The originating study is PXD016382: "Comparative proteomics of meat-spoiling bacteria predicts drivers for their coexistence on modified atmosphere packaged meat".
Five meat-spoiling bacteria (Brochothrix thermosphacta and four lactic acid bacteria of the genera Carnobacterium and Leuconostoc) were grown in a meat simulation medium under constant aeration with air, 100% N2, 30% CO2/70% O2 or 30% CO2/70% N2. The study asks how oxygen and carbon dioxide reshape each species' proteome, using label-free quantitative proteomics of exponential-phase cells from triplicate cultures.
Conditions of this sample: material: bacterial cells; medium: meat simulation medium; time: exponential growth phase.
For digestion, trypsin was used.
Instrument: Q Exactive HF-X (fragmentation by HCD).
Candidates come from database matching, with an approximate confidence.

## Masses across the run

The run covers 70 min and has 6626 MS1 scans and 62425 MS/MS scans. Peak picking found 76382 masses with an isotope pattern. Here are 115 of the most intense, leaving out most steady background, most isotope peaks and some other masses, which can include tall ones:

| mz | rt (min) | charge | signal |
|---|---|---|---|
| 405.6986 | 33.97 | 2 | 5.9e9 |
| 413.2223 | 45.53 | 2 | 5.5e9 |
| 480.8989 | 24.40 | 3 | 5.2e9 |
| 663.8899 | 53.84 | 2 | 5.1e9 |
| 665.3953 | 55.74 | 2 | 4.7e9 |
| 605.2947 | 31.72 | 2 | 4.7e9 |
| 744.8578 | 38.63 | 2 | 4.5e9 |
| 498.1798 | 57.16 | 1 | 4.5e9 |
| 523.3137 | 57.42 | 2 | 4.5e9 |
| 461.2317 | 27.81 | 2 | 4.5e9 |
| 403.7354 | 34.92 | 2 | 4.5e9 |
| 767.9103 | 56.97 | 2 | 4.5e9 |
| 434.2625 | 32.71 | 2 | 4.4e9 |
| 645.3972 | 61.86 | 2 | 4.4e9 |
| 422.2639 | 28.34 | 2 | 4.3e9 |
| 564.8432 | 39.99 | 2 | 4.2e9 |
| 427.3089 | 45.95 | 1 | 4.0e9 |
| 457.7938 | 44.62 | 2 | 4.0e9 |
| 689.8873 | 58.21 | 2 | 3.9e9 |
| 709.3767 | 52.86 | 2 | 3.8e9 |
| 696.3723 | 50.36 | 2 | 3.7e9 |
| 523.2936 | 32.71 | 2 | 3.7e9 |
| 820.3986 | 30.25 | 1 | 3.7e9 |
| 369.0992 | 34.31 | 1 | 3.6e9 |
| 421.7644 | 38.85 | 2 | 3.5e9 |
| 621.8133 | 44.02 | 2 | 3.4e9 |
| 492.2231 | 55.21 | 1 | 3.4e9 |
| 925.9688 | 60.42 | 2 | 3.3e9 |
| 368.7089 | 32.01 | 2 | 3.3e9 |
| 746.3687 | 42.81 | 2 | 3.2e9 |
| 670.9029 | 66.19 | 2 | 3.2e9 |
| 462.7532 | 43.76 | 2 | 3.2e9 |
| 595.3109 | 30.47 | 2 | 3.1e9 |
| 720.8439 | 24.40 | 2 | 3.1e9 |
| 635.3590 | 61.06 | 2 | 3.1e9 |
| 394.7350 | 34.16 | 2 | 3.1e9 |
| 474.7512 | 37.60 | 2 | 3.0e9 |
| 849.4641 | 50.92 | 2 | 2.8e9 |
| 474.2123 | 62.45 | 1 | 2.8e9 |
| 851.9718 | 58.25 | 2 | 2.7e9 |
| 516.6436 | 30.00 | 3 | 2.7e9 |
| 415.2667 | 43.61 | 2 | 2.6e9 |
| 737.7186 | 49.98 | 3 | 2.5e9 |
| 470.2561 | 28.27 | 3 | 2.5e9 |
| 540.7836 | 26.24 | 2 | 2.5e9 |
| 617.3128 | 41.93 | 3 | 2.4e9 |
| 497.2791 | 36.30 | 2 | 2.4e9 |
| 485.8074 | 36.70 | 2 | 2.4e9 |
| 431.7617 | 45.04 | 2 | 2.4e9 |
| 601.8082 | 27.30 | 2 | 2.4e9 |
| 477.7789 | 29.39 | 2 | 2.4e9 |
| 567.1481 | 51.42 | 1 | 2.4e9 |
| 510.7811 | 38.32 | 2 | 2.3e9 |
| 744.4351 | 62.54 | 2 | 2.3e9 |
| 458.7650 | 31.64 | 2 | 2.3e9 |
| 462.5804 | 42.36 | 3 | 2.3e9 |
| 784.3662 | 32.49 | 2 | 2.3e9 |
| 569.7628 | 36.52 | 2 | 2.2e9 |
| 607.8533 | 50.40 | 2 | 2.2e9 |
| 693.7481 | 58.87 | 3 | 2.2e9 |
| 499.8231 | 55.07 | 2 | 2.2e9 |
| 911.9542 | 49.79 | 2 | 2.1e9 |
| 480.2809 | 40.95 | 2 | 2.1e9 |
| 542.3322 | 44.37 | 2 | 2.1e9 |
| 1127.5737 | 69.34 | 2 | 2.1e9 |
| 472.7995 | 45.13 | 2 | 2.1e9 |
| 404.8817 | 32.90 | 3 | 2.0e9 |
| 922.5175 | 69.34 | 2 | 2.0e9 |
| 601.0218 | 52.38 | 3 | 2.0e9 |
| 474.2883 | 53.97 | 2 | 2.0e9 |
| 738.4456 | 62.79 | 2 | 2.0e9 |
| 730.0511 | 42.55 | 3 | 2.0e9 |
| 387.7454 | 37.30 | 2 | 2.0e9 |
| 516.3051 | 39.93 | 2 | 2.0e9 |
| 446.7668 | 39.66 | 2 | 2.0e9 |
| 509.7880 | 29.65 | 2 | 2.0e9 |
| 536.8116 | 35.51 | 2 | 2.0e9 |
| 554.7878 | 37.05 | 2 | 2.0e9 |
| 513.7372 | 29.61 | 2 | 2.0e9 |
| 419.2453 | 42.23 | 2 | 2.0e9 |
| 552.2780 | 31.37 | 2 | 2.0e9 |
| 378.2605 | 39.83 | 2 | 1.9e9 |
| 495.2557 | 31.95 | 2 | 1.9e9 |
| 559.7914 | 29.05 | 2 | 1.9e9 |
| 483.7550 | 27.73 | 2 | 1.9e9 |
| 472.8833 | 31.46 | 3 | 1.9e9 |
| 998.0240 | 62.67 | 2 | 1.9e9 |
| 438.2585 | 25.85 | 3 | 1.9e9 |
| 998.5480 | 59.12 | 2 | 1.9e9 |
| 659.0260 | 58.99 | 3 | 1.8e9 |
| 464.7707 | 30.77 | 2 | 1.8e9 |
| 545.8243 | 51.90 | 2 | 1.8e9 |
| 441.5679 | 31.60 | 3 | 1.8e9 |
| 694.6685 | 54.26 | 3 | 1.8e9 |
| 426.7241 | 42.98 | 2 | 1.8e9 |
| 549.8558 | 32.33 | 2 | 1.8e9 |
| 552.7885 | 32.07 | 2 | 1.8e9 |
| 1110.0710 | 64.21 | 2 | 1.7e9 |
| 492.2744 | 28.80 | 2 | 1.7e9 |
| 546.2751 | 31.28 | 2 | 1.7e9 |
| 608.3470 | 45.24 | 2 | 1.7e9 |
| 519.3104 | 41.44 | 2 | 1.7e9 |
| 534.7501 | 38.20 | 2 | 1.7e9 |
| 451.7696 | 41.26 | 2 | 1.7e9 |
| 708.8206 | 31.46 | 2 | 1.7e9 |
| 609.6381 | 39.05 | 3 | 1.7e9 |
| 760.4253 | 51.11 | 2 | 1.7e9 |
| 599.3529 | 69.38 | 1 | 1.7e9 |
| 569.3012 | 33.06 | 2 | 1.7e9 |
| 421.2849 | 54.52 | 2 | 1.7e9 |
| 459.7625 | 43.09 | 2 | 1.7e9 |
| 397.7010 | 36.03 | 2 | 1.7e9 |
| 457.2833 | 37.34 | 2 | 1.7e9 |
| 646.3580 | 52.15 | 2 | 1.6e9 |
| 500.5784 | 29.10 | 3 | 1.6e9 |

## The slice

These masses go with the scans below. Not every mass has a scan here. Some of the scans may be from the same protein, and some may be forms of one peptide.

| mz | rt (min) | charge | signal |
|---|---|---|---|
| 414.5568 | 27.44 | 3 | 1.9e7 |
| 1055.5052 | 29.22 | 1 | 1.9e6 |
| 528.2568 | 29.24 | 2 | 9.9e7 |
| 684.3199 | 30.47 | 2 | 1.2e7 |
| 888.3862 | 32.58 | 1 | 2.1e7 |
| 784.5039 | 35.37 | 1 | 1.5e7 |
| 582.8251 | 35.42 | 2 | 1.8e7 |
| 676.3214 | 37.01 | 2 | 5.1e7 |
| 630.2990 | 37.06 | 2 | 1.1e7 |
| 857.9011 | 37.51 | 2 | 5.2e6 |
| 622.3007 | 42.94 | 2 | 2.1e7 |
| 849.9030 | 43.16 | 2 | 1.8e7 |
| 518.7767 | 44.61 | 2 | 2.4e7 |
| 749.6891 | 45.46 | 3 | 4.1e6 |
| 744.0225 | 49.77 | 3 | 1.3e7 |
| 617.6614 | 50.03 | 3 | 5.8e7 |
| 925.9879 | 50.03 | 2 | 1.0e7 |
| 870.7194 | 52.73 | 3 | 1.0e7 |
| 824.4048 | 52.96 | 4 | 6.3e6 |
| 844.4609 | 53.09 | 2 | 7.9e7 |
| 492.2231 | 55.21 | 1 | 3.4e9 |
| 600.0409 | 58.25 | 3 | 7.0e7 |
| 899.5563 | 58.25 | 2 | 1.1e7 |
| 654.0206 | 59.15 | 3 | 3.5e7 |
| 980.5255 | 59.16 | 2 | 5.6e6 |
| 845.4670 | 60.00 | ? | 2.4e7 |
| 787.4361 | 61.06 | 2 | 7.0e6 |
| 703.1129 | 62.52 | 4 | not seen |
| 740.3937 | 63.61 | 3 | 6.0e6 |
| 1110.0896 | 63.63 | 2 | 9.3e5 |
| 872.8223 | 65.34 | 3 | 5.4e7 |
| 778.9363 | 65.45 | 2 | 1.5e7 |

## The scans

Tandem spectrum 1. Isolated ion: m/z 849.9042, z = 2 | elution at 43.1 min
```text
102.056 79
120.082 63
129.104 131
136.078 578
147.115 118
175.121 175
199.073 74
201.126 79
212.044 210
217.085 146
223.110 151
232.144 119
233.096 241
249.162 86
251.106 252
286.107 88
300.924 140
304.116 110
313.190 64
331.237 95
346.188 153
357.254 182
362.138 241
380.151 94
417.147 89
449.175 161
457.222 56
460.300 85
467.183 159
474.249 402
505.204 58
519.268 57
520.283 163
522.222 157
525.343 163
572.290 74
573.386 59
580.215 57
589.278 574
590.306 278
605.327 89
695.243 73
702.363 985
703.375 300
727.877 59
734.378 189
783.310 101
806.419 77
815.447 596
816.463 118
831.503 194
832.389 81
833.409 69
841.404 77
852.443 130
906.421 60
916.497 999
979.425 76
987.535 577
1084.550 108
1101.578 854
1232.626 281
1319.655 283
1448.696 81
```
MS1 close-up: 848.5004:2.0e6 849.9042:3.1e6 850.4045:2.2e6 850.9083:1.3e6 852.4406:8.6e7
ID: YSESMNATILDQNGR (almost certain)
From: Proline--tRNA ligase (proS, A0AAW9JR97)
Marked peaks:
m/z 916.497: y8
m/z 702.363: y6
m/z 1101.578: y10
m/z 815.447: y7
m/z 136.078: Y immonium
m/z 987.535: y9
m/z 589.278: y5
m/z 474.249: y4
m/z 1319.655: y12
m/z 1232.626: y11
m/z 251.106: b2
m/z 233.096: b2-H2O
m/z 362.138: b3-H2O
m/z 175.121: y1
m/z 449.175: b4-H2O
m/z 467.183: b4
m/z 346.188: y3
m/z 223.110: a2
m/z 217.085: SE internal
m/z 232.144: y2
m/z 304.116: SES internal
m/z 1084.550: y10-NH3
m/z 783.310: b7
m/z 380.151: b3
m/z 286.107: SES-H2O internal
m/z 1448.696: y13
m/z 102.056: E immonium
m/z 979.425: b9-H2O
m/z 199.073: SE-H2O internal
m/z 695.243: b6-NH3
m/z 580.215: b5-H2O
m/z 457.222: y4-NH3

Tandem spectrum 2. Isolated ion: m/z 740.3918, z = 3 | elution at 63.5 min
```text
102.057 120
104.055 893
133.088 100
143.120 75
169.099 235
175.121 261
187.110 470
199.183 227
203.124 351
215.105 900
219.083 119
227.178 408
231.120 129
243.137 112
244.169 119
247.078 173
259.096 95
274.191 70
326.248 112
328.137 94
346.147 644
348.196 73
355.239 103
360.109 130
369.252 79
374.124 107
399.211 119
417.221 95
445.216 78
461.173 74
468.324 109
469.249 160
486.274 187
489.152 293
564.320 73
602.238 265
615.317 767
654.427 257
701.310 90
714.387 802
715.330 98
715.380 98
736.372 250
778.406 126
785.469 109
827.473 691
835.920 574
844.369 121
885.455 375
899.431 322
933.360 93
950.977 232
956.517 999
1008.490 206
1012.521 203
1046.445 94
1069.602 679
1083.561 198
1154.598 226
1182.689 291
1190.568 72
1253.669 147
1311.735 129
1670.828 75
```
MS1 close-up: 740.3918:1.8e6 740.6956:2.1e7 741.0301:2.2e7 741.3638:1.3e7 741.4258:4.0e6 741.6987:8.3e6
ID: EEFEKIDAVEMLMPSLLPK (highly likely)
From: Proline--tRNA ligase (proS, A0AAW9JR97)
Marked peaks:
m/z 104.055: M immonium
m/z 654.427: y6
m/z 102.057: a1
m/z 244.169: y2
m/z 785.469: y7
m/z 259.096: b2
m/z 1190.568: b10
Probable second peptide in the scan: ILVAAIYGDLFER [z=2] - y1 175.121, b2 227.178, b3 326.248, b5 468.324, y4 564.320, y6 736.372, y7 899.431, y8 1012.521, y9 1083.561, y10 1154.598, y11 1253.669

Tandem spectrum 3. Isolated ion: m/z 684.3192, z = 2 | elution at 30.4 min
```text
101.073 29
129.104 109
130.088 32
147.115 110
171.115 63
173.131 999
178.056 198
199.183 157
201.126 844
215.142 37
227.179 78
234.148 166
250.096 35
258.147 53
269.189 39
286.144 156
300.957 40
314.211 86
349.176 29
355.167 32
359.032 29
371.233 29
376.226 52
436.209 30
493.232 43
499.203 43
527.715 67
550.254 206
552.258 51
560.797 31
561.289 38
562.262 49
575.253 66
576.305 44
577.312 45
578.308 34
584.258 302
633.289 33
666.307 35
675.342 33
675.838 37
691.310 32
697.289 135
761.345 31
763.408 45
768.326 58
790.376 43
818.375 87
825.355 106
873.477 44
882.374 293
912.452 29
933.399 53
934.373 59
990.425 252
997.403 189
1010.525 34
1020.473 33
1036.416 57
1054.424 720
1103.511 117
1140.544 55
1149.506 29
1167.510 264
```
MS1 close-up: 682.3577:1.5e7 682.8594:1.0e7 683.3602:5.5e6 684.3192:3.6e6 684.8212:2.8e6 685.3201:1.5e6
ID: SIIGDGGAM[+15.9949]GGSDSK (almost certain)
From: Proline--tRNA ligase (proS, A0AAW9JR97)
Marked peaks:
m/z 173.131: a2
m/z 201.126: b2
m/z 1054.424: y12
m/z 584.258: y13(2+)
m/z 882.374: y10
m/z 1167.510: y13
m/z 990.425: y12-CH4SO
m/z 550.254: y6
m/z 997.403: y11
m/z 234.148: y2
m/z 199.183: II-CO internal
m/z 286.144: IGD internal
m/z 697.289: y7
m/z 1103.511: y13-CH4SO
m/z 147.115: y1
m/z 129.104: y1-H2O
m/z 825.355: y9
m/z 818.375: b9
m/z 314.211: b3
m/z 227.179: II internal
m/z 527.715: y12(2+)
m/z 575.253: y13-H2O(2+)
m/z 171.115: IG internal
m/z 768.326: y8
m/z 1036.416: y12-H2O
m/z 933.399: y11-CH4SO
m/z 552.258: y13-CH4SO(2+)
m/z 493.232: y5
m/z 499.203: y11(2+)
m/z 633.289: y7-CH4SO
m/z 130.088: y1-NH3
m/z 436.209: y4
m/z 1149.506: y13-H2O
m/z 349.176: y3
m/z 371.233: b4

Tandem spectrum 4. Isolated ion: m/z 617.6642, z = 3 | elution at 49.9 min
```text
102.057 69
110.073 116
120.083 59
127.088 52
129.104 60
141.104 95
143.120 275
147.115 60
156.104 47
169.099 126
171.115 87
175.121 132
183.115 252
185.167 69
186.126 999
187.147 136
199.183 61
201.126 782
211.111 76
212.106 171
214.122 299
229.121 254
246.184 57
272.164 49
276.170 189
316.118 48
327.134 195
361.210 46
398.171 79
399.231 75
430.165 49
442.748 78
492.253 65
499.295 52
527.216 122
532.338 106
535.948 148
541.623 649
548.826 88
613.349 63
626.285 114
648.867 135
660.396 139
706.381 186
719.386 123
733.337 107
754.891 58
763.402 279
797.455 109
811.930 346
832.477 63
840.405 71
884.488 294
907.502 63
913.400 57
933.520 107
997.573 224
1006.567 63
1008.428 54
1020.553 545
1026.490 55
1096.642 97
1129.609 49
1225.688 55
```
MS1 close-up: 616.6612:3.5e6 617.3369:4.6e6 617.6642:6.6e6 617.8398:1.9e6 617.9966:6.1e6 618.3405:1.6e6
ID: EVPNDAEVISHQMLLR (almost certain)
From: Proline--tRNA ligase (proS, A0AAW9JR97)
Marked peaks:
m/z 201.126: a2
m/z 541.623: y14(3+)
m/z 811.930: y14(2+)
m/z 884.488: y7
m/z 763.402: y13(2+)
m/z 229.121: b2
m/z 997.573: y8
m/z 327.134: PND internal
m/z 706.381: y12(2+)
m/z 660.396: y5
m/z 648.867: y11(2+)
m/z 175.121: y1
m/z 527.216: PNDAE internal
m/z 110.073: H immonium
m/z 626.285: b6
m/z 797.455: y6
m/z 532.338: y4
m/z 1096.642: y9
m/z 548.826: y9(2+)
m/z 398.171: PNDA internal
m/z 442.748: y7(2+)
m/z 211.111: b2-H2O
m/z 399.231: y6(2+)
m/z 102.057: a1
m/z 613.349: y10(2+)
m/z 754.891: y13-NH3(2+)
m/z 1225.688: y10
m/z 499.295: y8(2+)
m/z 430.165: NDAE internal
m/z 316.118: DAE internal

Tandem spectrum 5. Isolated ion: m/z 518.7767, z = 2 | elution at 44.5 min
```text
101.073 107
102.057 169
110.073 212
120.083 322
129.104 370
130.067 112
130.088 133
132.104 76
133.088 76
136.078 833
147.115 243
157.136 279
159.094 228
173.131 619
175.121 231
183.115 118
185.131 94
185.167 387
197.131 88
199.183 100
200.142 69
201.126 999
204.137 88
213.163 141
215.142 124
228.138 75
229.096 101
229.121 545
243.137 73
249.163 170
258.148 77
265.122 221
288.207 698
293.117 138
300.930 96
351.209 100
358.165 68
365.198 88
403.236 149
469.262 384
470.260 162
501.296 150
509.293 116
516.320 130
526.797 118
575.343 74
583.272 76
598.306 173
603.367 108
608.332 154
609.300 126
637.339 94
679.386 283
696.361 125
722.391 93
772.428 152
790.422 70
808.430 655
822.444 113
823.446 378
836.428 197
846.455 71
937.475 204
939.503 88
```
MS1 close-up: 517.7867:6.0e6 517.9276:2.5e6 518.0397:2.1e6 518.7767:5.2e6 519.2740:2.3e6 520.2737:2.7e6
ID: VEEYLDLR (almost certain)
From: Proline--tRNA ligase (proS, A0AAW9JR97)
Marked peaks:
m/z 201.126: a2
m/z 136.078: Y immonium
m/z 288.207: y2
m/z 808.430: y6
m/z 229.121: b2
m/z 679.386: y5
m/z 175.121: y1
m/z 937.475: y7
m/z 102.057: E immonium
m/z 403.236: y3
m/z 516.320: y4
m/z 790.422: y6-H2O
m/z 358.165: b3

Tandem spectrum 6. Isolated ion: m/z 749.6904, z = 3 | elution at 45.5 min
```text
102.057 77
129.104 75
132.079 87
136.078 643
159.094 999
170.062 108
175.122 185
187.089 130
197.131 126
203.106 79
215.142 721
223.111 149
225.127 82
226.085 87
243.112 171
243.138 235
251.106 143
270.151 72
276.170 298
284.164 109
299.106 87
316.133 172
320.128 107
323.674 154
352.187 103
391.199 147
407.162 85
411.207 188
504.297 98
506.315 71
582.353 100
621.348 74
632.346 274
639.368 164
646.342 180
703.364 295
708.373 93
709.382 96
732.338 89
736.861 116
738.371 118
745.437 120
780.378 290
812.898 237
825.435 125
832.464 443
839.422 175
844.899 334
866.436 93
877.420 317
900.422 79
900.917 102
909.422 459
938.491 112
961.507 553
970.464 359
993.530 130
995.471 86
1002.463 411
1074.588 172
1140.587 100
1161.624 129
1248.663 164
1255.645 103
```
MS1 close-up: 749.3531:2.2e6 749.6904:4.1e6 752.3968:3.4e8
ID: ELWEESGRYETYGPNLM[+15.9949]R as its M+1 isotope (highly likely)
From: Proline--tRNA ligase (proS, A0AAW9JR97)
Marked peaks:
m/z 159.094: W immonium
m/z 215.142: a2
m/z 136.078: Y immonium
m/z 909.422: y15(2+)
m/z 1002.463: y16(2+)
m/z 970.464: y16-CH4SO(2+)
m/z 844.899: y14(2+)
m/z 877.420: y15-CH4SO(2+)
m/z 703.364: y6
m/z 780.378: y13(2+)
m/z 812.898: y14-CH4SO(2+)
m/z 243.138: b2
m/z 411.207: b3-H2O
m/z 175.122: y1
m/z 646.342: y5
m/z 316.133: WE internal
m/z 639.368: y6-CH4SO
m/z 323.674: y5(2+)
m/z 736.861: y12(2+)
m/z 352.187: y6(2+)
m/z 900.917: y15-NH3(2+)
m/z 866.436: y7
m/z 225.127: b2-H2O
m/z 900.422: y15-H2O(2+)
m/z 102.057: a1

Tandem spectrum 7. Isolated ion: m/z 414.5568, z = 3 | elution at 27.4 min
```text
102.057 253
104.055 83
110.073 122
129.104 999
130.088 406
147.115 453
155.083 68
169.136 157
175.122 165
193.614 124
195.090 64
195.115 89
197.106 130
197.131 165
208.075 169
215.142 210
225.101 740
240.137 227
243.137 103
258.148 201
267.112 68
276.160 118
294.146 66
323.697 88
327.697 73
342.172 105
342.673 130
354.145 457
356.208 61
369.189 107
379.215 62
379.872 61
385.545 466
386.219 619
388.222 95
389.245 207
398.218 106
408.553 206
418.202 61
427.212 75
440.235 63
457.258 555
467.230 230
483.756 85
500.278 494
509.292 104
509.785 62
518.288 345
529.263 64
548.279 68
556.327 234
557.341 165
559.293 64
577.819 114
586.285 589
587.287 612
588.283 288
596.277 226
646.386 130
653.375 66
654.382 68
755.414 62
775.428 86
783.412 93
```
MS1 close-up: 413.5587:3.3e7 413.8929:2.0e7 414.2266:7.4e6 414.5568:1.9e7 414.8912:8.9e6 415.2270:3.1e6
ID: SHEIEKELEK (almost certain)
From: Proline--tRNA ligase (proS, A0AAW9JR97)
Marked peaks:
m/z 129.104: y1-H2O
m/z 225.101: b2
m/z 500.278: y4-H2O
m/z 385.545: y9(3+)
m/z 354.145: b3
m/z 147.115: y1
m/z 130.088: y1-NH3
m/z 518.288: y4
m/z 102.057: E immonium
m/z 467.230: b4
m/z 596.277: b5
m/z 389.245: y3
m/z 408.553: precursor-H2O(3+)
m/z 258.148: y2-H2O
m/z 197.106: a2
m/z 646.386: y5
m/z 110.073: H immonium
m/z 276.160: y2
m/z 577.819: y9(2+)
m/z 388.222: y6(2+)
m/z 323.697: y5(2+)
m/z 775.428: y6
m/z 483.756: b8(2+)
m/z 427.212: b7(2+)
m/z 548.279: b9(2+)
m/z 379.215: y6-H2O(2+)
m/z 418.202: b7-H2O(2+)
Probable second peptide in the scan: RPGSMGPVAPNR [z=3] - y1 175.122, y3 386.219, b4 398.218, y4 457.258, b5 529.263, y5 556.327, b6 586.285

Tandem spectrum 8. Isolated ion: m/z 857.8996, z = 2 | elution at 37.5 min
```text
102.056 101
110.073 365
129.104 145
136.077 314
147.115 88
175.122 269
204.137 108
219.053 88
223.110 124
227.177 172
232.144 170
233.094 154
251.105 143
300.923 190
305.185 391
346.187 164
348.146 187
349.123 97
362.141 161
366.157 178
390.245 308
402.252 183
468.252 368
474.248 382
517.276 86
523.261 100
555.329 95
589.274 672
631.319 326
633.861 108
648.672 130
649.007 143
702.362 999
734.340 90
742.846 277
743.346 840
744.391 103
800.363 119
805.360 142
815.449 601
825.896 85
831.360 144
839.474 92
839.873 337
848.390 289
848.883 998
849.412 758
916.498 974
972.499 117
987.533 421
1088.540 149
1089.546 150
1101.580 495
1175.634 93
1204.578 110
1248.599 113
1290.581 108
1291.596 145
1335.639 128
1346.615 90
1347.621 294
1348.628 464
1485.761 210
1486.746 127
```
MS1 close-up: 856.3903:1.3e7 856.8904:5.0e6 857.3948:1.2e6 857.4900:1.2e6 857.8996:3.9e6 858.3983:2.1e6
Against scan 1, the neutral mass is about 15.99 Da heavier. The peaks in common include scan 1's y3, y4, y5, y6, y7, y8, y9 and y10. Moved by the same mass: that scan's y12 to 1335.639.
ID: YSESM[+15.9949]NATILDQNGR (almost certain)
From: Proline--tRNA ligase (proS, A0AAW9JR97)
Marked peaks:
m/z 702.362: y6
m/z 848.883: precursor-H2O(2+)
m/z 916.498: y8
m/z 589.274: y5
m/z 815.449: y7
m/z 1101.580: y10
m/z 987.533: y9
m/z 474.248: y4
m/z 136.077: Y immonium
m/z 175.122: y1
m/z 227.177: IL internal
m/z 232.144: y2
m/z 346.187: y3
m/z 362.141: b3-H2O
m/z 233.094: b2-H2O
m/z 251.105: b2
m/z 1335.639: y12
m/z 223.110: a2
m/z 102.056: E immonium
m/z 349.123: SM[+15.9949]N internal
m/z 825.896: precursor-CH4SO(2+)

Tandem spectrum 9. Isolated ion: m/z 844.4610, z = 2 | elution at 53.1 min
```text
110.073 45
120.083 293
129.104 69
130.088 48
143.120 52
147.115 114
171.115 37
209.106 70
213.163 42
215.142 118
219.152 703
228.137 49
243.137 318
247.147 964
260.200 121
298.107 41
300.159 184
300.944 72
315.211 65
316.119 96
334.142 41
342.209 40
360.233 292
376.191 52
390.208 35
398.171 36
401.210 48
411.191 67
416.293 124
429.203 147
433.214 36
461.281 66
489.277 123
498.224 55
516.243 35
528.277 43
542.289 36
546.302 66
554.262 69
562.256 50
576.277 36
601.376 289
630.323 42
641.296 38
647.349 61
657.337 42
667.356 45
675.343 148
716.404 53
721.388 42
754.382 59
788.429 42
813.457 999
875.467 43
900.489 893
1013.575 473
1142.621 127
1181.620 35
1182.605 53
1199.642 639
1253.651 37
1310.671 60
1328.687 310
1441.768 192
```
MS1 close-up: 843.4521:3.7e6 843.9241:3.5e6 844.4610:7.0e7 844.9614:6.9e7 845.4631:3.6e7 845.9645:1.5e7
ID: FVLEGELSPDGQGVIK (almost certain)
From: Proline--tRNA ligase (proS, A0AAW9JR97)
Marked peaks:
m/z 813.457: y8
m/z 247.147: b2
m/z 900.489: y9
m/z 219.152: a2
m/z 1199.642: y12
m/z 1013.575: y10
m/z 243.137: LE internal
m/z 1328.687: y13
m/z 120.083: F immonium
m/z 360.233: b3
m/z 601.376: y6
m/z 1441.768: y14
m/z 300.159: LEG internal
m/z 675.343: b6
m/z 429.203: LEGE internal
m/z 1142.621: y11
m/z 416.293: y4
m/z 489.277: b4
m/z 260.200: y2
m/z 215.142: LE-CO internal
m/z 147.115: y1
m/z 316.119: EGE internal
m/z 554.262: PDGQGV internal
m/z 129.104: y1-H2O
m/z 461.281: a4
m/z 546.302: b5
m/z 647.349: a6
m/z 1310.671: y13-H2O
m/z 1182.605: y12-NH3
m/z 716.404: y7
m/z 130.088: y1-NH3
m/z 875.467: b8
m/z 721.388: y14(2+)
m/z 657.337: b6-H2O
m/z 213.163: VL internal
m/z 788.429: b7
m/z 298.107: EGE-H2O internal
m/z 342.209: VLE internal
m/z 398.171: PDGQ internal

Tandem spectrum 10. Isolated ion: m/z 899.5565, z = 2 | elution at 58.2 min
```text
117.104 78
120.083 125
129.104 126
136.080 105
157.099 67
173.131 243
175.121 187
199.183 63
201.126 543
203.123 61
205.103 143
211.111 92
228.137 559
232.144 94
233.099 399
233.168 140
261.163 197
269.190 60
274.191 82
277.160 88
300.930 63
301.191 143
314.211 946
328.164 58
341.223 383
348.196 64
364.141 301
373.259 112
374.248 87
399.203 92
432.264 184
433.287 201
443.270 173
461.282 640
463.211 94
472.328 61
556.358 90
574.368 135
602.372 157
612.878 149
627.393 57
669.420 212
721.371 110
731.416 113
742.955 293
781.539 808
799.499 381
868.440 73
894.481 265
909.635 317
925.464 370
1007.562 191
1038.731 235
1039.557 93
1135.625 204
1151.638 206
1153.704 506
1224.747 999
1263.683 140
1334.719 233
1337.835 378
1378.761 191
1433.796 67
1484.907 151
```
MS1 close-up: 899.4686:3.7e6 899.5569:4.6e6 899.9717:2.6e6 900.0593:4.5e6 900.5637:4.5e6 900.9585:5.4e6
ID: SILFIADEKPVLVVVR (almost certain)
From: Proline--tRNA ligase (proS, A0AAW9JR97)
Marked peaks:
m/z 1224.747: y11
m/z 314.211: b3
m/z 781.539: y7
m/z 461.282: b4
m/z 201.126: b2
m/z 1153.704: y10
m/z 799.499: y14(2+)
m/z 1337.835: y12
m/z 909.635: y8
m/z 742.955: y13(2+)
m/z 173.131: a2
m/z 669.420: y12(2+)
m/z 433.287: a4
m/z 261.163: LF internal
m/z 175.121: y1
m/z 443.270: b4-H2O
m/z 1484.907: y13
m/z 612.878: y11(2+)
m/z 233.168: LF-CO internal
m/z 574.368: b5
m/z 120.083: F immonium
m/z 373.259: y3
m/z 556.358: b5-H2O
m/z 374.248: ILF internal
m/z 274.191: y2
m/z 472.328: y4
m/z 627.393: b6-H2O

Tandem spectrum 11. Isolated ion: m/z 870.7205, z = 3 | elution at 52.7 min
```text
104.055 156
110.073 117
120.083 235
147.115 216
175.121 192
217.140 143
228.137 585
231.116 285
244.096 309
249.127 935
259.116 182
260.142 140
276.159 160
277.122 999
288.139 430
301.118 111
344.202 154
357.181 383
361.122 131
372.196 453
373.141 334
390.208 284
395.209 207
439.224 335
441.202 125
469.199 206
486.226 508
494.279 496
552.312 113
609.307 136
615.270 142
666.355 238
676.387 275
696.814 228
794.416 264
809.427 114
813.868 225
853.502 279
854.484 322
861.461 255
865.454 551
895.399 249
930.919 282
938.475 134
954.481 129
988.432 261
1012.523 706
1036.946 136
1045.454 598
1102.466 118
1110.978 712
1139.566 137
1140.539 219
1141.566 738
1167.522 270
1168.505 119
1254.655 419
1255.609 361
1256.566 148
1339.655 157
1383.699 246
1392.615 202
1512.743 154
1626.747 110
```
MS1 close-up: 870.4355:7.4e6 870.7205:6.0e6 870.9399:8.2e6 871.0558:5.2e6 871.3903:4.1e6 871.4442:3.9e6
ID: EFIMNDAYSFHDSDESLDVGYR (almost certain)
From: Proline--tRNA ligase (proS, A0AAW9JR97)
Marked peaks:
m/z 277.122: b2
m/z 249.127: a2
m/z 1110.978: y19(2+)
m/z 1045.454: y18(2+)
m/z 494.279: y4
m/z 372.196: b3-H2O
m/z 390.208: b3
m/z 930.919: y16(2+)
m/z 1167.522: y20(2+)
m/z 988.432: y17(2+)
m/z 895.399: y15(2+)
m/z 120.083: F immonium
m/z 696.814: y12(2+)
m/z 813.868: y14(2+)
m/z 1140.539: y10
m/z 395.209: y3
m/z 1392.615: y12
m/z 175.121: y1
m/z 104.055: M immonium
m/z 609.307: y5
m/z 1036.946: y18-NH3(2+)
m/z 938.475: y8
m/z 361.122: MND internal
m/z 1102.466: y19-NH3(2+)
m/z 110.073: H immonium
m/z 809.427: y7
m/z 301.118: NDA internal
Probable second peptide in the scan: INEELEFAQNLYEK [z=2] - y1 147.115, b2 228.137, y2 276.159, b3 357.181, y3 439.224, b4 486.226, y4 552.312, y5 666.355, y6 794.416, y7 865.454, y8 1012.523, y9 1141.566, y10 1254.655, y11 1383.699, y12 1512.743

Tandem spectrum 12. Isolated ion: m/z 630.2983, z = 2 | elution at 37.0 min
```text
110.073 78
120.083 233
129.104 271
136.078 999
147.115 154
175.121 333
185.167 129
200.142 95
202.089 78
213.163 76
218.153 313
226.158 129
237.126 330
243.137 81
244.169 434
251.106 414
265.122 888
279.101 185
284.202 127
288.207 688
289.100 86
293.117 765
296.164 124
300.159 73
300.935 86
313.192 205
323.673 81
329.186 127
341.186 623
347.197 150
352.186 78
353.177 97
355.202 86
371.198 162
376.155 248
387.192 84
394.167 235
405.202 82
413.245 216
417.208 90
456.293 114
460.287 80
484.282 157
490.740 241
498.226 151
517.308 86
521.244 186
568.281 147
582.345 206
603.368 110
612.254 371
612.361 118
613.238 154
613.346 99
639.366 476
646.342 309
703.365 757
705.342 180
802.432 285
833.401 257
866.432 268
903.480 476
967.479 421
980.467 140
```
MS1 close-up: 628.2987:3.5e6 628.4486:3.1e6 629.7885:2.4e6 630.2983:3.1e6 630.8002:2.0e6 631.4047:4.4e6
ID: YETYGPNLM[+15.9949]R (almost certain)
From: Proline--tRNA ligase (proS, A0AAW9JR97)
Marked peaks:
m/z 136.078: Y immonium
m/z 265.122: a2
m/z 293.117: b2
m/z 703.365: y6
m/z 639.366: y6-CH4SO
m/z 903.480: y8-CH4SO
m/z 967.479: y8
m/z 175.121: y1
m/z 646.342: y5
m/z 802.432: y7-CH4SO
m/z 866.432: y7
m/z 376.155: b3-H2O
m/z 394.167: b3
m/z 582.345: y5-CH4SO
m/z 323.673: y5(2+)
m/z 352.186: y6(2+)
Probable second peptide in the scan: DYFGAHTYER [z=2] - b2 279.101, y4 568.281, y5 705.342, y7 833.401, y8 980.467

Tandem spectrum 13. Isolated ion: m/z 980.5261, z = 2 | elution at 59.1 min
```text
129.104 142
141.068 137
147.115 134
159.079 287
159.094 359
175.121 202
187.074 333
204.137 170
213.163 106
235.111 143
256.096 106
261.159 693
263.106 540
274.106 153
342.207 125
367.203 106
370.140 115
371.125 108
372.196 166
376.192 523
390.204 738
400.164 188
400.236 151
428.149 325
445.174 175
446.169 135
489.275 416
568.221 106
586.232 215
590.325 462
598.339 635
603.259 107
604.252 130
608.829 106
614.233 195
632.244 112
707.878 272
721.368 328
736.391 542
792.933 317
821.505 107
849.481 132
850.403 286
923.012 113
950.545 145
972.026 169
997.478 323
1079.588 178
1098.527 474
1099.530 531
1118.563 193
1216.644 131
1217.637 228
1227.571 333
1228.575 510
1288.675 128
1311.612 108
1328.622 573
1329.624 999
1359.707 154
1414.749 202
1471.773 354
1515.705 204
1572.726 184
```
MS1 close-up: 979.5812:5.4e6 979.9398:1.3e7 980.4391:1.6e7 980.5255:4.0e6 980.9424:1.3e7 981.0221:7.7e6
ID: DFLLGPTHEEAFTTLIR (almost certain)
From: Proline--tRNA ligase (proS, A0AAW9JR97)
Marked peaks:
m/z 736.391: y13(2+)
m/z 263.106: b2
m/z 376.192: b3
m/z 489.275: b4
m/z 1471.773: y13
m/z 792.933: y14(2+)
m/z 707.878: y12(2+)
m/z 175.121: y1
m/z 1414.749: y12
m/z 1079.588: y9
m/z 950.545: y8
m/z 235.111: a2
m/z 849.481: y15(2+)
m/z 1216.644: y10
m/z 923.012: y16(2+)
m/z 821.505: y7
m/z 608.829: y10(2+)
Probable second peptide in the scan: VLELM[+15.9949]AAVDEYIPTPQR [z=2] - b2 213.163, b3 342.207, y3 400.236, y5 598.339, y9 1118.563, y10 1217.637, y11 1288.675, y12 1359.707

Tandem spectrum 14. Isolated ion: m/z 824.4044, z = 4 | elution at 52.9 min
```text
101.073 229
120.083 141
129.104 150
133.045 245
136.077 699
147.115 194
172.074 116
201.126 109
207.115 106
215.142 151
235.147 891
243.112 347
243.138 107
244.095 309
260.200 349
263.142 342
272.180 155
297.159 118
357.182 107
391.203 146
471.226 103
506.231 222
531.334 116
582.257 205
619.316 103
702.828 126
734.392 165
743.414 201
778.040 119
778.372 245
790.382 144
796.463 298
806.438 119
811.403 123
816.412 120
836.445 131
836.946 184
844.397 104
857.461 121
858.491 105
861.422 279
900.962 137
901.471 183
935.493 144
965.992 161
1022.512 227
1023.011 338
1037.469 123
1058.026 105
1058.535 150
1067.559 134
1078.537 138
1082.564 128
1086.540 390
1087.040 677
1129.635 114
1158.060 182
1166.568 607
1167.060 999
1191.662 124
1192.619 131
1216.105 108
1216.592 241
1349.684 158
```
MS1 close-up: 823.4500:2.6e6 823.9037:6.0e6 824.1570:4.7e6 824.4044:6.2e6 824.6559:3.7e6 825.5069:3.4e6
ID: YVQDLGNAVC[+57.0215]GANEEGFHFINVNPDRDLK as its M+3 isotope (highly likely)
From: Proline--tRNA ligase (proS, A0AAW9JR97)
Marked peaks:
m/z 235.147: a2
m/z 136.077: Y immonium
m/z 1087.040: y19(2+) iso1
m/z 1086.540: y19(2+)
m/z 260.200: y2
m/z 243.112: GNA internal
m/z 263.142: b2
m/z 1023.011: y17(2+) iso1
m/z 861.422: b8
m/z 778.372: y20(3+) iso1
m/z 133.045: C(cam) immonium
m/z 101.073: Q immonium
m/z 1022.512: y17(2+)
m/z 506.231: b4
m/z 743.414: y6
m/z 147.115: y1
m/z 836.946: y14(2+) iso1
m/z 901.471: y15(2+) iso1
m/z 734.392: y12(2+)
m/z 129.104: y1-H2O
m/z 1058.535: y18(2+) iso1
m/z 391.203: b3
m/z 790.382: b7
m/z 120.083: F immonium
m/z 900.962: y15(2+)
m/z 836.445: y14(2+)
m/z 857.461: y7
m/z 778.040: y20(3+)
m/z 531.334: y4
m/z 357.182: QDL internal
m/z 1058.026: y18(2+)
m/z 844.397: b8-NH3
m/z 619.316: b5

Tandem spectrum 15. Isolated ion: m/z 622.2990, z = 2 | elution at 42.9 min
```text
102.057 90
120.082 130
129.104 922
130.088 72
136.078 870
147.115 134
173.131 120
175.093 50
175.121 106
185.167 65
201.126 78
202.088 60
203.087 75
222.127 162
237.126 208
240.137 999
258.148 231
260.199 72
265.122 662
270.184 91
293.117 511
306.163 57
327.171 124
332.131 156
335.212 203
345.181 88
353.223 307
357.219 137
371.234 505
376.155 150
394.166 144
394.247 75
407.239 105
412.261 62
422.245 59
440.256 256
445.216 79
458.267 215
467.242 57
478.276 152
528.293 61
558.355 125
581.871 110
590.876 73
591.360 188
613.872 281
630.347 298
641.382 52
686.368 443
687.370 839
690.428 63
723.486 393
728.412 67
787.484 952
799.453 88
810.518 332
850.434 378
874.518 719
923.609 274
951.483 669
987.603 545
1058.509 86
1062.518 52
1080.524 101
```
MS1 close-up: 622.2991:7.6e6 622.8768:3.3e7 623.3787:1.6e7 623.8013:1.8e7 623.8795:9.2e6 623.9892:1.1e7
Compared with scan 12, this peptide measures about 16.00 Da lighter. The peaks in common include that scan's b2, b3 and y1. Shifted by that mass: that scan's y5 to 630.347, y6 to 687.370, y7 to 850.434, y8 to 951.483.
ID: YETYGPNLMR (almost certain)
From: Proline--tRNA ligase (proS, A0AAW9JR97)
Marked peaks:
m/z 136.078: Y immonium
m/z 687.370: y6
m/z 951.483: y8
m/z 265.122: a2
m/z 293.117: b2
m/z 850.434: y7
m/z 630.347: y5
m/z 376.155: b3-H2O
m/z 394.166: b3
m/z 175.121: y1
m/z 1080.524: y9
m/z 102.057: E immonium
m/z 467.242: y8-H2O(2+)
m/z 306.163: y2
m/z 1062.518: y9-H2O
Probable second peptide in the scan: EKLSPVLAM[+15.9949]IK [z=2] - y1 147.115, b2 258.148, y2 260.199, b3 371.234, y3 407.239, b4 458.267, y4 478.276, y5 591.360, y6 690.428, y7 787.484, y8 874.518, y9 987.603

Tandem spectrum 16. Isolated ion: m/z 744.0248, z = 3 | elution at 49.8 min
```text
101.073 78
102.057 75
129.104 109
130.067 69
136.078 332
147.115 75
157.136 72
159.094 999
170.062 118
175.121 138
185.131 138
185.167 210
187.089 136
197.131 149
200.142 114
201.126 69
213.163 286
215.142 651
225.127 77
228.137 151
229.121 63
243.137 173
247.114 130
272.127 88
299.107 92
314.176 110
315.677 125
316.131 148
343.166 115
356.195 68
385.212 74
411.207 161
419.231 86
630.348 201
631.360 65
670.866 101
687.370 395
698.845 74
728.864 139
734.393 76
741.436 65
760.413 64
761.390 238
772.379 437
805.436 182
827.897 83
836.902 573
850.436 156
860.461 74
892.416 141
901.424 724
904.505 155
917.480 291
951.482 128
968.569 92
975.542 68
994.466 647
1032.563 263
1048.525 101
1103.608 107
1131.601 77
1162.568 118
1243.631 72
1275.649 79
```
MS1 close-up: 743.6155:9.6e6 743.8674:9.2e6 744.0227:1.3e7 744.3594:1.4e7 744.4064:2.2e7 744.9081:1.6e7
Against scan 15, this peptide measures about 986.47 Da heavier. The peaks in common include that scan's y1, y5, y6, y7 and y8.
ID: ELWEESGRYETYGPNLMR (almost certain)
From: Proline--tRNA ligase (proS, A0AAW9JR97)
Marked peaks:
m/z 159.094: W immonium
m/z 901.424: y15(2+)
m/z 215.142: a2
m/z 994.466: y16(2+)
m/z 836.902: y14(2+)
m/z 772.379: y13(2+)
m/z 687.370: y6
m/z 136.078: Y immonium
m/z 630.348: y5
m/z 243.137: b2
m/z 411.207: b3-H2O
m/z 850.436: y7
m/z 228.137: NL internal
m/z 316.131: WE internal
m/z 892.416: y15-H2O(2+)
m/z 728.864: y12(2+)
m/z 175.121: y1
m/z 951.482: y8
m/z 315.677: y5(2+)
m/z 200.142: NL-CO internal
m/z 827.897: y14-H2O(2+)
m/z 225.127: b2-H2O
m/z 102.057: a1
Probable second peptide in the scan: IVINMGVGDAVSNAK [z=2] - y1 147.115, b2 213.163, y4 419.231, y8 761.390, y9 860.461, y10 917.480, y11 1048.525, y12 1162.568, y13 1275.649

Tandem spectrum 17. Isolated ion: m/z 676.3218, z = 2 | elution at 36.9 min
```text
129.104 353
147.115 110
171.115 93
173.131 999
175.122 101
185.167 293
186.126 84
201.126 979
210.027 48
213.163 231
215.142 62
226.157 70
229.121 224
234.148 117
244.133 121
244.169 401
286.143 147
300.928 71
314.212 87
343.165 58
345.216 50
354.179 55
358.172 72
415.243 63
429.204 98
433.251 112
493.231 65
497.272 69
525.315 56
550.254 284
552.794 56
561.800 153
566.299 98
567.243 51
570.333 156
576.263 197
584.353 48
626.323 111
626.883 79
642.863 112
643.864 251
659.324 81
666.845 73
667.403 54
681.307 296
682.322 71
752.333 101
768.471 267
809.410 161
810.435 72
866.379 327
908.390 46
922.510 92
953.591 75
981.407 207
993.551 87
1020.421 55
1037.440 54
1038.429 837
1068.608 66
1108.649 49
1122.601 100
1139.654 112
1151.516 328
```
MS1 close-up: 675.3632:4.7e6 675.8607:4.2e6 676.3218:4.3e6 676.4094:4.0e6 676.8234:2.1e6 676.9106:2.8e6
Relative to scan 3, this peptide measures about 15.99 Da lighter. The peaks in common include scan 3's b2, b3, y1, y2, y5 and y6. Moved by the same mass: that scan's y8 to 752.333, y10 to 866.379, y11 to 981.407, y12 to 1038.429, y13 to 1151.516.
ID: SIIGDGGAMGGSDSK (almost certain)
From: Proline--tRNA ligase (proS, A0AAW9JR97)
Marked peaks:
m/z 173.131: a2
m/z 201.126: b2
m/z 1038.429: y12
m/z 129.104: y1-H2O
m/z 1151.516: y13
m/z 866.379: y10
m/z 550.254: y6
m/z 981.407: y11
m/z 576.263: y13(2+)
m/z 286.143: IGD internal
m/z 234.148: y2
m/z 147.115: y1
m/z 752.333: y8
m/z 171.115: IG internal
m/z 314.212: b3
m/z 493.231: y5
m/z 343.165: IGDG internal
m/z 1020.421: y12-H2O
Probable second peptide in the scan: VEEALKDVYER [z=2] - y1 175.122, b2 229.121, b4 429.204, y4 566.299, y7 922.510, y8 993.551, y9 1122.601

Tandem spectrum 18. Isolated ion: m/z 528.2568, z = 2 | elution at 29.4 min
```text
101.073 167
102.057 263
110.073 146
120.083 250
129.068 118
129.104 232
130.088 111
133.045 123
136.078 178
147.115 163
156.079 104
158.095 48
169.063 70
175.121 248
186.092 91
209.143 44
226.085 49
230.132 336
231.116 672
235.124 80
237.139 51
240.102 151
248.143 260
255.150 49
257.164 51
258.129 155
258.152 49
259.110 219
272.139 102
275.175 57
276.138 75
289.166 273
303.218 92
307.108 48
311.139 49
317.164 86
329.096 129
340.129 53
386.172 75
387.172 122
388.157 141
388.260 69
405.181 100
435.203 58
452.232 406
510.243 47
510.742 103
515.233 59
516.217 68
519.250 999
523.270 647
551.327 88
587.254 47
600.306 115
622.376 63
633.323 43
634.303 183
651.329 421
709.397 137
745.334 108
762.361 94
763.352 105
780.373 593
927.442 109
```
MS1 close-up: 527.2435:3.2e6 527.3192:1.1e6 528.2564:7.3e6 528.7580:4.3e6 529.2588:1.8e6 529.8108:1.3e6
ID: QFEQAYNR (almost certain)
From: Proline--tRNA ligase (proS, A0AAW9JR97)
Marked peaks:
m/z 519.250: precursor-H2O(2+)
m/z 523.270: y4
m/z 780.373: y6
m/z 651.329: y5
m/z 452.232: y3
m/z 289.166: y2
m/z 102.057: E immonium
m/z 248.143: a2
m/z 120.083: F immonium
m/z 175.121: y1
m/z 259.110: b2-NH3
m/z 634.303: y5-NH3
m/z 136.078: Y immonium
m/z 101.073: a1
m/z 258.129: b2-H2O
m/z 388.157: b3-NH3
m/z 387.172: b3-H2O
m/z 927.442: y7
m/z 763.352: y6-NH3
m/z 272.139: y2-NH3
m/z 405.181: b3
m/z 762.361: y6-H2O
m/z 276.138: b2
m/z 516.217: b4-NH3
m/z 515.233: b4-H2O
m/z 435.203: y3-NH3
m/z 158.095: y1-NH3
m/z 587.254: b5-NH3

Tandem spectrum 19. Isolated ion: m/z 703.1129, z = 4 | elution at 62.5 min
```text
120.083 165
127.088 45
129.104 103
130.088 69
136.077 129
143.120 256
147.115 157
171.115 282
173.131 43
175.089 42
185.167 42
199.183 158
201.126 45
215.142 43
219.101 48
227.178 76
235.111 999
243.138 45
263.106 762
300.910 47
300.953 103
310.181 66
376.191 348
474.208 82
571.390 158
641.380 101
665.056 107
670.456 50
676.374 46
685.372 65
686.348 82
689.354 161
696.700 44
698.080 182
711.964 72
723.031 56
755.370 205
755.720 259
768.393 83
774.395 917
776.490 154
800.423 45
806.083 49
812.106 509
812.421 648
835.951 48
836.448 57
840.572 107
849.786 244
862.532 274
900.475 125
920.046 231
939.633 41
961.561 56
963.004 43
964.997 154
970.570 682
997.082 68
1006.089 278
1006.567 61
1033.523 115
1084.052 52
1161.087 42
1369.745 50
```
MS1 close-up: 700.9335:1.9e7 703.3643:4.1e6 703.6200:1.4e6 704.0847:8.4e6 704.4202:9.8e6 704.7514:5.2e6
Against scan 13, this peptide measures about 849.38 Da heavier. Shared peaks include that scan's b2 and b3. Moved by the same mass, divided by the ion's charge: scan 13's y10(2+) to 1033.523 (y17(2+) here), y13(2+) to 1161.087 (y20(2+) here).
ID: DFLLGPTHEEAFTTLIRDEINSYK (highly likely)
From: Proline--tRNA ligase (proS, A0AAW9JR97)
Marked peaks:
m/z 235.111: a2
m/z 774.395: y20(3+)
m/z 263.106: b2
m/z 376.191: b3
m/z 171.115: LG internal
m/z 143.120: LG-CO internal
m/z 849.786: y22(3+)
m/z 120.083: F immonium
m/z 689.354: y17(3+)
m/z 199.183: LL-CO internal
m/z 147.115: y1
m/z 964.997: y16(2+)
m/z 136.077: Y immonium
m/z 900.475: y15(2+)
m/z 1033.523: y17(2+)
m/z 129.104: y1-H2O
m/z 227.178: LL internal
m/z 130.088: y1-NH3
m/z 310.181: y2
m/z 836.448: y14(2+) iso1
m/z 723.031: y18(3+)
m/z 1084.052: y18(2+)
m/z 835.951: y14(2+)
m/z 676.374: y11(2+)
m/z 243.138: EI internal
m/z 215.142: TL internal
m/z 963.004: b17-NH3(2+)
m/z 1161.087: y20(2+)

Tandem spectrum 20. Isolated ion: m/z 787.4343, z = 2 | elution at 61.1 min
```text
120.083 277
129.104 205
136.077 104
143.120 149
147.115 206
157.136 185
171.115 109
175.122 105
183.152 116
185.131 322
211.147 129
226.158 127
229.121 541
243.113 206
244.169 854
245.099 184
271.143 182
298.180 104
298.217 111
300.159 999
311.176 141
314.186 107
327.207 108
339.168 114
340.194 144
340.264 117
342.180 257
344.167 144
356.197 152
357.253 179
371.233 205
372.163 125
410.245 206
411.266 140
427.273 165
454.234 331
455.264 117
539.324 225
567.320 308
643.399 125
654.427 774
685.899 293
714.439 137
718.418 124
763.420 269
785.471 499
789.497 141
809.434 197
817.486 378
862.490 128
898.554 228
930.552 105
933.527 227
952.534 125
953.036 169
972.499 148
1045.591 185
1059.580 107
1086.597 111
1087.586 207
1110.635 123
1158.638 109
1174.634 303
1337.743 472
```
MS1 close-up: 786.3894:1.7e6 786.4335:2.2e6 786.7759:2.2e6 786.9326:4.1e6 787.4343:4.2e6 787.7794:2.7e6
ID: IDAVEM[+15.9949]LMPSLLPK as its M+1 isotope (almost certain)
From: Proline--tRNA ligase (proS, A0AAW9JR97)
Marked peaks:
m/z 300.159: b3
m/z 244.169: y2
m/z 654.427: y6
m/z 229.121: b2
m/z 785.471: y7
m/z 1174.634: y10
m/z 898.554: y8
m/z 147.115: y1
m/z 129.104: y1-H2O
m/z 1045.591: y9
m/z 357.253: y3
m/z 411.266: PSLL internal
m/z 226.158: y2-H2O
m/z 1110.635: y10-CH4SO
m/z 298.180: PSL internal

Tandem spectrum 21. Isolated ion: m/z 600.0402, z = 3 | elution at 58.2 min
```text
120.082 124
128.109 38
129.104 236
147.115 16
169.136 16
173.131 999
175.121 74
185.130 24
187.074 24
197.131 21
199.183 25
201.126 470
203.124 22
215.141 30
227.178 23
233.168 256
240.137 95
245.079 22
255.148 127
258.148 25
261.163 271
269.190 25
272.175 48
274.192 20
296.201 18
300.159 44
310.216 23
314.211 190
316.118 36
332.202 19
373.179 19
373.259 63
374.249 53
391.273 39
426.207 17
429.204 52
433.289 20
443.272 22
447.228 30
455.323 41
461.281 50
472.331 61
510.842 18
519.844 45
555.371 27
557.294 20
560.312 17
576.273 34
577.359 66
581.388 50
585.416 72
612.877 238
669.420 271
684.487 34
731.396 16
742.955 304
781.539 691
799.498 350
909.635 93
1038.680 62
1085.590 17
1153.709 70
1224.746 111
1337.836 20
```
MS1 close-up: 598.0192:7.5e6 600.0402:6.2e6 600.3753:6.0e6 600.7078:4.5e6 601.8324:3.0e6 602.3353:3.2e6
The same neutral mass as scan 10, in a different charge state and at about the same time. The peaks in common include that scan's y8, y10, y11, y11(2+), y12, y12(2+), y13(2+) and y14(2+).
ID: SILFIADEKPVLVVVR (almost certain)
From: Proline--tRNA ligase (proS, A0AAW9JR97)
Marked peaks:
m/z 173.131: a2
m/z 781.539: y7
m/z 201.126: b2
m/z 799.498: y14(2+)
m/z 742.955: y13(2+)
m/z 669.420: y12(2+)
m/z 261.163: LF internal
m/z 233.168: LF-CO internal
m/z 612.877: y11(2+)
m/z 314.211: b3
m/z 120.082: F immonium
m/z 1224.746: y11
m/z 240.137: EK-H2O internal
m/z 909.635: y8
m/z 175.121: y1
m/z 585.416: y5
m/z 1153.709: y10
m/z 577.359: y10(2+)
m/z 373.259: y3
m/z 1038.680: y9
m/z 472.331: y4
m/z 374.249: ILF internal
m/z 429.204: IADE internal
m/z 461.281: b4
m/z 519.844: y9(2+)
m/z 300.159: IAD internal
m/z 455.323: y8(2+)
m/z 391.273: y7(2+)
m/z 316.118: ADE internal
m/z 684.487: y6
m/z 447.228: FIAD internal
m/z 199.183: IL-CO internal
m/z 258.148: EK internal
m/z 185.130: IA internal
m/z 187.074: AD internal
m/z 310.216: PVL internal
m/z 227.178: IL internal
m/z 443.272: b4-H2O
m/z 245.079: DE internal
m/z 197.131: PV internal
m/z 433.289: a4
m/z 274.192: y2
m/z 1337.836: y12
m/z 373.179: DEK internal
m/z 332.202: FIA internal
m/z 296.201: b3-H2O
m/z 510.842: y9-H2O(2+)
m/z 169.136: PV-CO internal

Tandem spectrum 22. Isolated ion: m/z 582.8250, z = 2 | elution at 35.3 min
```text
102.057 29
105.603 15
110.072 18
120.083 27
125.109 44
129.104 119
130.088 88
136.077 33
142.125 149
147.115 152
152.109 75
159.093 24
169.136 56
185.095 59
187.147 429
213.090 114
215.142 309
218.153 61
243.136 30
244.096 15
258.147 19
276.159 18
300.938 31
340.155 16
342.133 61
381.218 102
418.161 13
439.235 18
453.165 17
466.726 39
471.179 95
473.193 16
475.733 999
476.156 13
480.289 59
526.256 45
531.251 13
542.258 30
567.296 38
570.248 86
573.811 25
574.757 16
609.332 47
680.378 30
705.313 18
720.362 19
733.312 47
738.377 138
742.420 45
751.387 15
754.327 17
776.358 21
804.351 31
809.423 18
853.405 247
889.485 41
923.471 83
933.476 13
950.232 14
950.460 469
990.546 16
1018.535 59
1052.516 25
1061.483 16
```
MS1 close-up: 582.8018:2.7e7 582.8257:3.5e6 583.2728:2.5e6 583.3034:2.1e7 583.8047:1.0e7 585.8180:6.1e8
ID: TIIREEFEK (almost certain)
From: Proline--tRNA ligase (proS, A0AAW9JR97)
Marked peaks:
m/z 187.147: a2
m/z 215.142: b2
m/z 147.115: y1
m/z 129.104: y1-H2O
m/z 130.088: y1-NH3
m/z 1018.535: b8
m/z 742.420: b6
m/z 889.485: b7
m/z 102.057: E immonium
m/z 120.083: F immonium
m/z 258.147: y2-H2O
m/z 276.159: y2
m/z 933.476: y7-NH3
Probable second peptide in the scan: LTPDEEVYAK [z=2] - y2 218.153, y3 381.218, y4 480.289, y5 609.332, y6 738.377, y7 853.405, y8 950.460

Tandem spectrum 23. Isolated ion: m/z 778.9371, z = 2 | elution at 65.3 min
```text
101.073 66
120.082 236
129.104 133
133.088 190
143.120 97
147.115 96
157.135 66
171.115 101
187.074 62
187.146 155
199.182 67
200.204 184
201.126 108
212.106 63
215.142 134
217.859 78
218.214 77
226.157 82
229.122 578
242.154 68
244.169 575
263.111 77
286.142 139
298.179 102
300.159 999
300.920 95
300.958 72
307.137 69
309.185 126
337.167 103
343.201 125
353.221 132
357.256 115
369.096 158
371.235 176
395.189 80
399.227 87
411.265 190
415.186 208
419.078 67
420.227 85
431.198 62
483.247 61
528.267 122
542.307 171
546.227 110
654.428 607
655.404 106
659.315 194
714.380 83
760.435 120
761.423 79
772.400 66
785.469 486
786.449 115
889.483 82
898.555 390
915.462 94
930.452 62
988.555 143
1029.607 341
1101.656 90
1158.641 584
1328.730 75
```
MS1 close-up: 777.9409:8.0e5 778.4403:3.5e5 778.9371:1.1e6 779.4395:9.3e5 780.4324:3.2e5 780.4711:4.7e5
Compared with scan 2, this peptide measures about 662.29 Da lighter. Shared peaks include that scan's y2, y6 and y7. Shifted by that mass: scan 2's b10 to 528.267 (b5 here).
ID: IDAVEMLMPSLLPK (almost certain)
From: Proline--tRNA ligase (proS, A0AAW9JR97)
Marked peaks:
m/z 300.159: b3
m/z 654.428: y6
m/z 1158.641: y10
m/z 229.122: b2
m/z 244.169: y2
m/z 785.469: y7
m/z 898.555: y8
m/z 1029.607: y9
m/z 415.186: DAVE internal
m/z 659.315: b6
m/z 411.265: PSLL internal
m/z 371.235: a4
m/z 286.142: DAV internal
m/z 129.104: y1-H2O
m/z 528.267: b5
m/z 357.256: y3
m/z 201.126: a2
m/z 298.179: PSL internal
m/z 171.115: AV internal
m/z 143.120: AV-CO internal
m/z 147.115: y1
m/z 399.227: b4
m/z 226.157: y2-H2O
m/z 772.400: b7
m/z 431.198: AVEM internal
m/z 187.074: DA internal

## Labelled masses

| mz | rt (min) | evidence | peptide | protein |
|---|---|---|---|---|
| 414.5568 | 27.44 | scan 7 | SHEIEKELEK | proS |
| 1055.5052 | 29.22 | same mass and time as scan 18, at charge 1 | QFEQAYNR | proS |
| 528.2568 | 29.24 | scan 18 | QFEQAYNR | proS |
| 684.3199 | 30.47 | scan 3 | SIIGDGGAM[+15.9949]GGSDSK | proS |
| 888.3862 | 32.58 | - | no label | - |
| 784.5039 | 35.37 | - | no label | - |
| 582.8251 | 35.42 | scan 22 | TIIREEFEK | proS |
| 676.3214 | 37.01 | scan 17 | SIIGDGGAMGGSDSK | proS |
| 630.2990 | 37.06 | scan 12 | YETYGPNLM[+15.9949]R | proS |
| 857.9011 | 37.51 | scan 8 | YSESM[+15.9949]NATILDQNGR | proS |
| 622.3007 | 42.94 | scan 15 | YETYGPNLMR | proS |
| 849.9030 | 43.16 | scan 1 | YSESMNATILDQNGR | proS |
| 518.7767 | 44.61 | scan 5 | VEEYLDLR | proS |
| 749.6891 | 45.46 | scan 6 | ELWEESGRYETYGPNLM[+15.9949]R as its M+1 isotope | proS |
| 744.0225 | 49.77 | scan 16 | ELWEESGRYETYGPNLMR | proS |
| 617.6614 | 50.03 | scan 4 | EVPNDAEVISHQMLLR | proS |
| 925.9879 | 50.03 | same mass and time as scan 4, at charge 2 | EVPNDAEVISHQMLLR | proS |
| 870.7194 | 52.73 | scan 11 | EFIMNDAYSFHDSDESLDVGYR | proS |
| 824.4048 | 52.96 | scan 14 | YVQDLGNAVC[+57.0215]GANEEGFHFINVNPDRDLK as its M+3 isotope | proS |
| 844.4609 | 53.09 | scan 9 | FVLEGELSPDGQGVIK | proS |
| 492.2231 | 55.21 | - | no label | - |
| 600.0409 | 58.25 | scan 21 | SILFIADEKPVLVVVR | proS |
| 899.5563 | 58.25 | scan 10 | SILFIADEKPVLVVVR | proS |
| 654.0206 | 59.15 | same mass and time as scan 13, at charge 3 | DFLLGPTHEEAFTTLIR | proS |
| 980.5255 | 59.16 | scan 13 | DFLLGPTHEEAFTTLIR | proS |
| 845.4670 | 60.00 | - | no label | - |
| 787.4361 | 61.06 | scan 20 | IDAVEM[+15.9949]LMPSLLPK as its M+1 isotope | proS |
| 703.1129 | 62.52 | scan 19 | DFLLGPTHEEAFTTLIRDEINSYK | proS |
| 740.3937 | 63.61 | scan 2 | EEFEKIDAVEMLMPSLLPK | proS |
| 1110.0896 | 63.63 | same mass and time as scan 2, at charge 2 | EEFEKIDAVEMLMPSLLPK | proS |
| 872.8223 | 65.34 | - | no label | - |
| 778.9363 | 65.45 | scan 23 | IDAVEMLMPSLLPK | proS |

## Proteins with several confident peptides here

- Scans 1, 2, 3, 4, 5, 6, 7, 8, 9, 10, 11, 12, 13, 14, 15, 16, 17, 18, 19, 20, 21, 22 and 23: 17 peptides of Proline--tRNA ligase (proS, A0AAW9JR97). These scans cover residues 13-28, 55-95, 103-126, 154-183, 194-208, 245-254, 280-295, 349-401 and 418-432 of its 568 residues.